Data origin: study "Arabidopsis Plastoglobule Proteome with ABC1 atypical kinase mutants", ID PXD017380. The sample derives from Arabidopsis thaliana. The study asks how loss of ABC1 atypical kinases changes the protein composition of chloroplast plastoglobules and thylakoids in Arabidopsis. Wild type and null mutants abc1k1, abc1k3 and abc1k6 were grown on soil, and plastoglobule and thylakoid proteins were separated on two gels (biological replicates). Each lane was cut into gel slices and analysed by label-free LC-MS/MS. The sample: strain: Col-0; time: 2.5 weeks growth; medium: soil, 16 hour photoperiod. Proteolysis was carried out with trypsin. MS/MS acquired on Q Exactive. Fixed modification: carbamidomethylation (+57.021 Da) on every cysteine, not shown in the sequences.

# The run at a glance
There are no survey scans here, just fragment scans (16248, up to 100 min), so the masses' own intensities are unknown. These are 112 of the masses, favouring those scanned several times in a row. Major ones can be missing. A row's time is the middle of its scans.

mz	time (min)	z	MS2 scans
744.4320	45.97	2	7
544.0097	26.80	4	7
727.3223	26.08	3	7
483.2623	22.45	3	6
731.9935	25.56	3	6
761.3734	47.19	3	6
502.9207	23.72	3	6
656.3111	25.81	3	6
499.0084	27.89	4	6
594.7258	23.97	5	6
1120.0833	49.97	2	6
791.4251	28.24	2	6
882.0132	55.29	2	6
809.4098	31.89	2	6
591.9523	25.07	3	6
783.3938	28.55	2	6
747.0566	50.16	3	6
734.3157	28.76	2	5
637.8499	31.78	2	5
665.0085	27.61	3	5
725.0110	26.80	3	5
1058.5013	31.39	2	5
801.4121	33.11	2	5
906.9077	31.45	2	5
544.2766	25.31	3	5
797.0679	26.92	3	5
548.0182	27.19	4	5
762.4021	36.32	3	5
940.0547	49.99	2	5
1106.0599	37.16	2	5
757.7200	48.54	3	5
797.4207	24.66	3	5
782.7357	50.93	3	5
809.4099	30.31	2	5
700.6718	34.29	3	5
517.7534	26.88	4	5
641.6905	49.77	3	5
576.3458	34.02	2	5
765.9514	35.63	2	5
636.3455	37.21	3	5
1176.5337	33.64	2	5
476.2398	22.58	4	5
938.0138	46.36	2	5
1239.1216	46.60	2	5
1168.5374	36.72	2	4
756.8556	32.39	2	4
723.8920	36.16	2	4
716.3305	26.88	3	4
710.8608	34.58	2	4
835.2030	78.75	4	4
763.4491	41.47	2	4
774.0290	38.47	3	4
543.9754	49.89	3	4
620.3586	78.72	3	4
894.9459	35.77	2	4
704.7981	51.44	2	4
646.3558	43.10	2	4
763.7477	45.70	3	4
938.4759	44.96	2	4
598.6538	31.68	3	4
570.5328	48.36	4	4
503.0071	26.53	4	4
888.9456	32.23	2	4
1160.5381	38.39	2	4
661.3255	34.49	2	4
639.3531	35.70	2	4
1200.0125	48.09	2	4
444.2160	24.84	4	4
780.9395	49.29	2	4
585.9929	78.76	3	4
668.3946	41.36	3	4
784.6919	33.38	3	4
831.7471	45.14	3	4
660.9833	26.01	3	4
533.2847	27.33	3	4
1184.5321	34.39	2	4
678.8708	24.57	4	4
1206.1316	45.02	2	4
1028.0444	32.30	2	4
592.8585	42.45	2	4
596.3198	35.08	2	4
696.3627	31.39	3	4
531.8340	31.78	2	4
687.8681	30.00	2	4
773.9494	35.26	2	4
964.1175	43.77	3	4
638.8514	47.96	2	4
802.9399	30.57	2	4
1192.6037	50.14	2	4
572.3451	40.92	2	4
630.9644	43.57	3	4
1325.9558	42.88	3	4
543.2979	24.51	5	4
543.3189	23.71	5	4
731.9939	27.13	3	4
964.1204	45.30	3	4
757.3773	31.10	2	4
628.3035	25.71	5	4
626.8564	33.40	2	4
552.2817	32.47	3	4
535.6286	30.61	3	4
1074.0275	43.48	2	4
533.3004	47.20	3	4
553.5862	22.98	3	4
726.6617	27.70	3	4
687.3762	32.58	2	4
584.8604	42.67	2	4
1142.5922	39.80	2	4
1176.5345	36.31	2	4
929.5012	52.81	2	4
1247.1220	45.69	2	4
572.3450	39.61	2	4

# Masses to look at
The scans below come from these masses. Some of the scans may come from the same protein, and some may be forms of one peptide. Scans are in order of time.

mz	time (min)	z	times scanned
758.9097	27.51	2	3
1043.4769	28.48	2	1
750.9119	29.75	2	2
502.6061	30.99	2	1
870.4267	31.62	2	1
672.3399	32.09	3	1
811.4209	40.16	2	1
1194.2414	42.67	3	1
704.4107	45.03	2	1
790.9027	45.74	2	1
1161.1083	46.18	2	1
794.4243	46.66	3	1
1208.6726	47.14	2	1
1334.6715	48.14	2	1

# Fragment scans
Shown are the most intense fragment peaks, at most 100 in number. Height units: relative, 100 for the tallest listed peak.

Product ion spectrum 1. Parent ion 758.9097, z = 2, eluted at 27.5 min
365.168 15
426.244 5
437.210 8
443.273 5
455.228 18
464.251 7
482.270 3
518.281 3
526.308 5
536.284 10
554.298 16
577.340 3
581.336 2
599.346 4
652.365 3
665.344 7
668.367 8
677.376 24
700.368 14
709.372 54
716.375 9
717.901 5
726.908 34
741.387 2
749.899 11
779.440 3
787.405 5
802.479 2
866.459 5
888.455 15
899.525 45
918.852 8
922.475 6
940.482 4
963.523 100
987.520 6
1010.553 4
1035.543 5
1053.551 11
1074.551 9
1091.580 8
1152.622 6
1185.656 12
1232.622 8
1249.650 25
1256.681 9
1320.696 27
Fragment ions: 464.251 y4, 577.340 y5, 779.440 y7, 866.459 y8, 963.523 y9, 482.270 y9^2, 1091.580 y10, 1249.650 y12, 1320.696 y13, 709.372 y14^2, 554.298 b6, 940.482 b10, 1053.551 b11, 1152.622 b12, 899.525 y9-CH4SO, 1074.551 y10-NH3, 1185.656 y12-CH4SO, 1232.622 y12-NH3, 1256.681 y13-CH4SO, 677.376 y14-CH4SO^2, 700.368 y14-H2O^2, 536.284 b6-H2O, 922.475 b10-H2O, 1035.543 b11-H2O, 726.908 prec-CH4SO^2, 749.899 prec-H2O^2, 455.228 internal PAGTQ, 599.346 internal PSTTLV
Peptide: VPAGTQPSTTLVM[Oxidation]AK
Confidence in the match: secure, 99%
From: Chaperone protein dnaJ A6, chloroplastic (DJA6, Q9SJZ7)

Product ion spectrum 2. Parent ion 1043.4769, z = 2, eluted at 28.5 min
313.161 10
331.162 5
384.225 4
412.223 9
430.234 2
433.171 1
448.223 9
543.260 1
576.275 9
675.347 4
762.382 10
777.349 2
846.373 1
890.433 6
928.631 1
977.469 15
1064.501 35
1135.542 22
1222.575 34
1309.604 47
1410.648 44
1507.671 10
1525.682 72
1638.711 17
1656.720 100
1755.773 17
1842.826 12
Fragment ions: 448.223 y4, 576.275 y5, 675.347 y6, 762.382 y7, 890.433 y8, 977.469 y9, 1064.501 y10, 1135.542 y11, 1222.575 y12, 1309.604 y13, 1410.648 y14, 1525.682 y15, 1656.720 y16, 1755.773 y17, 1842.826 y18, 331.162 b4, 430.234 b5, 777.349 b8, 1638.711 b17, 1507.671 y15-H2O, 412.223 b5-H2O, 543.260 b6-H2O, 846.373 b9-H2O
Peptide: SGVSVMDTSSASSQSVQGSER
Confidence in the match: secure, 99%
From: Alpha/beta-Hydrolases superfamily protein (C7A10.830, O23227)

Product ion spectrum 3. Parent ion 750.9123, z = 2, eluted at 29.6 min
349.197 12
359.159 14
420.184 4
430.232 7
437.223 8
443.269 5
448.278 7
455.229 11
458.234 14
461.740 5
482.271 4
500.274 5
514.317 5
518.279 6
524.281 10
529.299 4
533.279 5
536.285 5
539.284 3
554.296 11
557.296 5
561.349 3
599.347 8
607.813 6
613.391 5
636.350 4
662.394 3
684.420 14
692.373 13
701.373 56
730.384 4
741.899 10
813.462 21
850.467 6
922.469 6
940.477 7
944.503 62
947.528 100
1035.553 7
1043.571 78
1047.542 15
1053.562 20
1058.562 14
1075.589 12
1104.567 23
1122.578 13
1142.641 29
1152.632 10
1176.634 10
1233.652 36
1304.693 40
Compared with scan 1, the neutral mass is about 15.99 Da lighter. Shared peaks include that scan's b6, b10, b11 and b12. Shifted by that mass: that scan's y5 to 561.349, y8 to 850.467, y9 to 947.528, y10 to 1075.589, y12 to 1233.652.
Fragment ions: 561.349 y5, 662.394 y6, 850.467 y8, 947.528 y9, 1075.589 y10, 1176.634 y11, 1233.652 y12, 1304.693 y13, 701.373 y14^2, 554.296 b6, 940.477 b10, 1053.562 b11, 1152.632 b12, 1058.562 y10-NH3, 692.373 y14-H2O^2, 536.285 b6-H2O, 922.469 b10-H2O, 1035.553 b11-H2O, 741.899 prec-H2O^2, 455.229 internal PAGTQ, 500.274 internal PSTTL, 599.347 internal PSTTLV
Peptide: VPAGTQPSTTLVMAK
Confidence in the match: secure, 99%
From: Chaperone protein dnaJ A6, chloroplastic (DJA6, Q9SJZ7)

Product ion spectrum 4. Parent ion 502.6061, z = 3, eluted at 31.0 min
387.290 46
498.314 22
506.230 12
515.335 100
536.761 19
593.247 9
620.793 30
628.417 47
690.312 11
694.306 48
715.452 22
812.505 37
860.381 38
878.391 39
Fragment ions: 515.335 y4, 628.417 y5, 715.452 y6, 812.505 y7, 694.306 b6, 878.391 b8, 498.314 y4-NH3, 860.381 b8-H2O, 506.230 internal FKDD
Peptide: TSFKDDPSLQIVR
Confidence in the match: probable, 90%
From: Uncharacterized protein At2g34460, chloroplastic (At2g34460, Q8H124)

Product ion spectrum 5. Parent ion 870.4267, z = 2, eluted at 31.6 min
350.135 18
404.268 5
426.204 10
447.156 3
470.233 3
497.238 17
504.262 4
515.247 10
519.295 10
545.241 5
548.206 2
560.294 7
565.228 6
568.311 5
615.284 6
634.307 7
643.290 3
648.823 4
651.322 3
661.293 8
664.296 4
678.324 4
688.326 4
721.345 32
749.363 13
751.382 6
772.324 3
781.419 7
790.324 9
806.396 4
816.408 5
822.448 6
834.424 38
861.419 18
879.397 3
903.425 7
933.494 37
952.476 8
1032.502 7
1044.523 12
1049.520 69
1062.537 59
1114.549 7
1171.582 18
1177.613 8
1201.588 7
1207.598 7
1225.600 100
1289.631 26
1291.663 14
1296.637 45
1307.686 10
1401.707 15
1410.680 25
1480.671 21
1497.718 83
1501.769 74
Fragment ions: 634.307 y5, 721.345 y6, 834.424 y7, 933.494 y8, 1062.537 y9, 1225.600 y10, 1296.637 y11, 648.823 y11^2, 1410.680 y12, 1497.718 y13, 749.363 y13^2, 515.247 b5, 816.408 y7-H2O, 1044.523 y9-H2O, 1207.598 y10-H2O, 426.204 b4-H2O, 497.238 b5-H2O, 790.324 b7-NH3, 861.419 prec-H2O^2
Peptide: EISNAYEVLSDDEKK
Confidence in the match: secure, 99%
From: Chaperone protein dnaJ A6, chloroplastic (DJA6, Q9SJZ7)

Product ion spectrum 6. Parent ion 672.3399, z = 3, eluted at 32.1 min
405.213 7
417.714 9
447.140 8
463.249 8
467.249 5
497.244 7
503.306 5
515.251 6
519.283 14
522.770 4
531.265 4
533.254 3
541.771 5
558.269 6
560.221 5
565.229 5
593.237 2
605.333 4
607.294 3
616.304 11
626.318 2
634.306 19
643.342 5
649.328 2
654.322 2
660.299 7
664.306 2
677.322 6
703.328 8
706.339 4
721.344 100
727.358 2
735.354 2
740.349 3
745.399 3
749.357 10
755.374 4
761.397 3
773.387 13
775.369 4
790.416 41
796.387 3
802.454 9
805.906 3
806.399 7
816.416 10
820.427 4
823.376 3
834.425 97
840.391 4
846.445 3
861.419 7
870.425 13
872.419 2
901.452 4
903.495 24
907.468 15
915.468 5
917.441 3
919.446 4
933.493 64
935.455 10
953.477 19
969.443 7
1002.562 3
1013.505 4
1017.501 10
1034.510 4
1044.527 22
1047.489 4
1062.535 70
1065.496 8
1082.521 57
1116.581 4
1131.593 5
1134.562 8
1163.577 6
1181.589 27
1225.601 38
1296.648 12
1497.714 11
Relative to scan 5, this peptide measures about 275.16 Da heavier. The peaks in common include that scan's y6, y7, y8, y9, y10, y11, y13 and y13^2. Moved by the same mass: scan 5's b5 to 790.416 (b7 here).
Fragment ions: 519.283 y4, 634.306 y5, 721.344 y6, 834.425 y7, 417.714 y7^2, 933.493 y8, 467.249 y8^2, 1062.535 y9, 1225.601 y10, 1296.648 y11, 1497.714 y13, 749.357 y13^2, 805.906 y14^2, 870.425 y15^2, 405.213 b3, 605.333 b5, 790.416 b7, 953.477 b8, 1082.521 b9, 541.771 b9^2, 1181.589 b10, 616.304 y5-H2O, 703.328 y6-H2O, 816.416 y7-H2O, 1044.527 y9-H2O, 522.770 y9-H2O^2, 861.419 y15-H2O^2, 773.387 b7-NH3, 935.455 b8-H2O, 1065.496 b9-NH3, 533.254 b9-NH3^2, 1163.577 b10-H2O, 740.349 b13-NH3^2, 447.140 internal SDDE
Peptide: FKEISNAYEVLSDDEKK
Confidence in the match: secure, 99%
From: Chaperone protein dnaJ A6, chloroplastic (DJA6, Q9SJZ7)

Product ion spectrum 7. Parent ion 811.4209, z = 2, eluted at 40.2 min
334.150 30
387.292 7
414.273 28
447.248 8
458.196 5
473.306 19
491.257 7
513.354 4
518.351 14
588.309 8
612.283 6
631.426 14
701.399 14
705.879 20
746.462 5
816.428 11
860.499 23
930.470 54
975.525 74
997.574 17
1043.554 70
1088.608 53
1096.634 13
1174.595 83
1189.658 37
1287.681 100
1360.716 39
Fragment ions: 588.309 y6, 701.399 y7, 816.428 y8, 930.470 y9, 1043.554 y10, 1174.595 y11, 1287.681 y12
Peptide: M[Oxidation]SVLMINDIDAGLGR via the M+1 peak
Confidence in the match: probable, 90%
From: Ribulose bisphosphate carboxylase/oxygenase activase, chloroplastic (At1g73110, A0A5S9WTY3)

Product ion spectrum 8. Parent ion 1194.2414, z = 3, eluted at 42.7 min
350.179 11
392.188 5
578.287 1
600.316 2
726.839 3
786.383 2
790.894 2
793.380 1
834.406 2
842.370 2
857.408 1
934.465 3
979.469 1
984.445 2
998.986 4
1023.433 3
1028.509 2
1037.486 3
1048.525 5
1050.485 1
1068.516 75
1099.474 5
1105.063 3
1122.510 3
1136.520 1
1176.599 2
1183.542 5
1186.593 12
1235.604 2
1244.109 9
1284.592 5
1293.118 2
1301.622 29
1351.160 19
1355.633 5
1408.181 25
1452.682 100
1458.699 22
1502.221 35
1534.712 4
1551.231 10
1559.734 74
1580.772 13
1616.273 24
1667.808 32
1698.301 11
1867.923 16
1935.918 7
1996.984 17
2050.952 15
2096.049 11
Fragment ions: 600.316 y4, 786.383 y6, 857.408 y7, 1068.516 y9, 1183.542 y10, 1284.592 y11, 1355.633 y12, 1452.682 y13, 726.839 y13^2, 1580.772 y14, 790.894 y14^2, 1667.808 y15, 834.406 y15^2, 1867.923 y17, 934.465 y17^2, 1996.984 y18, 998.986 y18^2, 2096.049 y19, 1048.525 y19^2, 1105.063 y20^2, 1186.593 y21^2, 1244.109 y22^2, 1301.622 y23^2, 1351.160 y24^2, 1408.181 y25^2, 1458.699 y26^2, 1502.221 y27^2, 1559.734 y28^2, 1616.273 y29^2, 578.287 b5, 979.469 b9, 1235.604 y22-NH3^2, 1293.118 y23-NH3^2, 1551.231 y28-NH3^2
Peptide: SVYIDSTNVDDYLVESISKPATDPNAGEVYYR
Confidence in the match: secure, 99%
From: Alpha/beta-Hydrolases superfamily protein (C7A10.830, O23227)

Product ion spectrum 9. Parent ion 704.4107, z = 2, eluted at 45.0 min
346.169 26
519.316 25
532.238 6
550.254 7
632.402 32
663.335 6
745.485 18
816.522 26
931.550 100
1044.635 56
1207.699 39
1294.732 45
Fragment ions: 519.316 y5, 632.402 y6, 745.485 y7, 816.522 y8, 931.550 y9, 1044.635 y10, 1207.699 y11, 1294.732 y12, 663.335 b6
Peptide: ISYIDAILGTTLK
Confidence in the match: secure, 99%
From: Chaperone protein dnaJ A6, chloroplastic (DJA6, Q9SJZ7)

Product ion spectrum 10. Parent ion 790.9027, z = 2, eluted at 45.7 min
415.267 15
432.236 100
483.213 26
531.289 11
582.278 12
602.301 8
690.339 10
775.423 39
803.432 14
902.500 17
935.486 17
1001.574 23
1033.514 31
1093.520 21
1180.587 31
Fragment ions: 432.236 y4, 531.289 y5, 775.423 y7, 1033.514 y10, 1180.587 y11, 582.278 y11-NH3^2
Peptide: WTLFGSNPFVPMGK
Confidence in the match: probable, 90%
From: Cystine lyase CORI3 (CORI3, Q9SUR6)

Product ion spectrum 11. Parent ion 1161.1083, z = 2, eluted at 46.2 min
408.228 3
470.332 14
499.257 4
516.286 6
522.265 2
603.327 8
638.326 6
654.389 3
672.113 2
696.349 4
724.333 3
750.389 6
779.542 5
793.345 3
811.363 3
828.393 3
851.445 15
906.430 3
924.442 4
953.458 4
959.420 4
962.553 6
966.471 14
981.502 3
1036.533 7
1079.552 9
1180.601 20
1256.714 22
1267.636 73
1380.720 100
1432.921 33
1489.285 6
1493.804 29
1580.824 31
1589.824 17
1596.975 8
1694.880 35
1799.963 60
Fragment ions: 516.286 y6, 603.327 y7, 750.389 y8, 851.445 y9, 966.471 y10, 1079.552 y11, 1180.601 y12, 1267.636 y13, 1380.720 y14, 1493.804 y15, 1580.824 y16, 1694.880 y17, 499.257 b5, 828.393 b8, 724.333 b7-NH3, 811.363 b8-NH3, 924.442 b9-NH3, 1036.533 b10-H2O
Peptide: VGNLDQNSILSTLDTFSGGGIGR
Confidence in the match: probable, 90%
From: Preprotein translocase subunit SCY1, chloroplastic (SCY1, Q38885)

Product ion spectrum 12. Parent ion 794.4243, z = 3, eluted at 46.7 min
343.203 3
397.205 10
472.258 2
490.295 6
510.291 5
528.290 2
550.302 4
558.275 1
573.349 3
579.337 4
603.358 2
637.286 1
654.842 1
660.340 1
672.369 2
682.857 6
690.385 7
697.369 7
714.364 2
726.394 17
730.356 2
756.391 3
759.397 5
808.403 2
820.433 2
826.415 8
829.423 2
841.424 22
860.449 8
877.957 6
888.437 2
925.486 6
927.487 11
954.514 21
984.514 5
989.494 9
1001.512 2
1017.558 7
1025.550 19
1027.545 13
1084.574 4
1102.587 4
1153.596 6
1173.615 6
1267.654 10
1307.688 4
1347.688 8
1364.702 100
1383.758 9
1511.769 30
Fragment ions: 579.337 y5, 726.394 y6, 841.424 y7, 954.514 y8, 1025.550 y9, 1153.596 y10, 1267.654 y11, 1364.702 y12, 682.857 y12^2, 1511.769 y13, 756.391 y13^2, 820.433 y14^2, 877.957 y15^2, 927.487 y16^2, 1027.545 y18^2, 1017.558 b9, 1347.688 y12-NH3, 397.205 b4-H2O, 510.291 b5-H2O
Peptide: DVISIVDKFPNQALDFYGALR
Confidence in the match: secure, 99%
From: Ribulose bisphosphate carboxylase/oxygenase activase, chloroplastic (At1g73110, A0A5S9WTY3)
Apparently also in the isolation window: NIDFAQAAGLPLAIETADEGLVR [z=3] - 860.449 y8, 989.494 y9, 1001.512 b10, 1102.587 y10, 1173.615 y11, 1383.758 y13

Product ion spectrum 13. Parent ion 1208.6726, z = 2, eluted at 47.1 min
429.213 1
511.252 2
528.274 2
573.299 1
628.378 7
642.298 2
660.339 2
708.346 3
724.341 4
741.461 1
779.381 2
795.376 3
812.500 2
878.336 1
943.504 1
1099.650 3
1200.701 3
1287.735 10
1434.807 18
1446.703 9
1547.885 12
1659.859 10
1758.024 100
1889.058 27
Fragment ions: 628.378 y6, 741.461 y7, 812.500 y8, 1099.650 y11, 1200.701 y12, 1287.735 y13, 1434.807 y14, 1547.885 y15, 1758.024 y17, 1889.058 y18, 429.213 b5, 528.274 b6, 511.252 b6-NH3, 642.298 b7-NH3
Peptide: VNSAGVMPIIFSTSSLALPATLAR
Confidence in the match: probable, 90%
From: Preprotein translocase subunit SCY1, chloroplastic (SCY1, Q38885)

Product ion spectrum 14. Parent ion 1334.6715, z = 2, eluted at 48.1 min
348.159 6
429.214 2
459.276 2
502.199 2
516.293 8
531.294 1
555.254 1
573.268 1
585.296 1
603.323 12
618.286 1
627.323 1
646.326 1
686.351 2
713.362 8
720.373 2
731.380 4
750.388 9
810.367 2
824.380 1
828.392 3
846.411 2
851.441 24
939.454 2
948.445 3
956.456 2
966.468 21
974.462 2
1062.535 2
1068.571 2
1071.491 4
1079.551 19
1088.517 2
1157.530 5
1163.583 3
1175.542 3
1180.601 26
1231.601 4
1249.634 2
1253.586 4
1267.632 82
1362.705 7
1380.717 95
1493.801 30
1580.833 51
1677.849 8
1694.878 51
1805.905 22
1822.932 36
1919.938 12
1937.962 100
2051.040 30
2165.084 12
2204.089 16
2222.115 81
Relative to scan 11, this peptide measures about 347.13 Da heavier. The peaks in common include that scan's y10, y11, y12, y13, y14, y15, y16 and y17. Moved by the same mass: that scan's b8 to 1175.542 (b11 here).
Fragment ions: 516.293 y6, 603.323 y7, 750.388 y8, 851.441 y9, 966.468 y10, 1079.551 y11, 1180.601 y12, 1267.632 y13, 1380.717 y14, 1493.801 y15, 1580.833 y16, 1694.878 y17, 1822.932 y18, 1937.962 y19, 2051.040 y20, 2165.084 y21, 2222.115 y22, 348.159 b3, 618.286 b6, 731.380 b7, 846.411 b8, 974.462 b9, 1175.542 b11, 1062.535 y11-NH3, 1163.583 y12-NH3, 1249.634 y13-H2O, 1362.705 y14-H2O, 1677.849 y17-NH3, 1805.905 y18-NH3, 1919.938 y19-H2O, 2204.089 y22-H2O, 429.214 b4-H2O, 713.362 b7-H2O, 828.392 b8-H2O, 956.456 b9-H2O, 1157.530 b11-H2O
Peptide: EAFVGNLDQNSILSTLDTFSGGGIGR
Confidence in the match: secure, 99%
From: Preprotein translocase subunit SCY1, chloroplastic (SCY1, Q38885)

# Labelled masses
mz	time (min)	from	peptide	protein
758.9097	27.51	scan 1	VPAGTQPSTTLVM[Oxidation]AK	DJA6
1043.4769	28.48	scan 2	SGVSVMDTSSASSQSVQGSER	C7A10.830
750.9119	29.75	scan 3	VPAGTQPSTTLVMAK	DJA6
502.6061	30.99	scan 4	TSFKDDPSLQIVR	At2g34460
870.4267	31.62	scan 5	EISNAYEVLSDDEKK	DJA6
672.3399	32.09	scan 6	FKEISNAYEVLSDDEKK	DJA6
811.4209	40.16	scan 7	M[Oxidation]SVLMINDIDAGLGR via the M+1 peak	Ribulose bisphosphate carboxylase/oxygenase activase, chloroplastic (A0A5S9WTY3)
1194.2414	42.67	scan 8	SVYIDSTNVDDYLVESISKPATDPNAGEVYYR	C7A10.830
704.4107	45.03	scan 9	ISYIDAILGTTLK	DJA6
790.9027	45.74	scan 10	WTLFGSNPFVPMGK	CORI3
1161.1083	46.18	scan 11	VGNLDQNSILSTLDTFSGGGIGR	SCY1
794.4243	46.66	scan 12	DVISIVDKFPNQALDFYGALR	Ribulose bisphosphate carboxylase/oxygenase activase, chloroplastic (A0A5S9WTY3)
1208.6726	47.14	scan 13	VNSAGVMPIIFSTSSLALPATLAR	SCY1
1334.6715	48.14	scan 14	EAFVGNLDQNSILSTLDTFSGGGIGR	SCY1

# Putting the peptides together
- Scans 1, 3, 5, 6 and 9: 4 peptides of Chaperone protein dnaJ A6, chloroplastic (DJA6, Q9SJZ7). These scans cover residues 127-143, 352-364 and 376-390 of its 442 residues.
- Scans 2 and 8: 2 peptides of Alpha/beta-Hydrolases superfamily protein (C7A10.830, O23227). These scans cover residues 53-73 and 253-284 of its 378 residues.
- Scans 7 and 12: 2 peptides of Ribulose bisphosphate carboxylase/oxygenase activase, chloroplastic (At1g73110, A0A5S9WTY3). These scans cover residues 229-243 and 336-356 of its 432 residues.
- Scans 11, 13 and 14: 3 peptides of Preprotein translocase subunit SCY1, chloroplastic (SCY1, Q38885). These scans cover residues 166-191 and 380-403 of its 551 residues.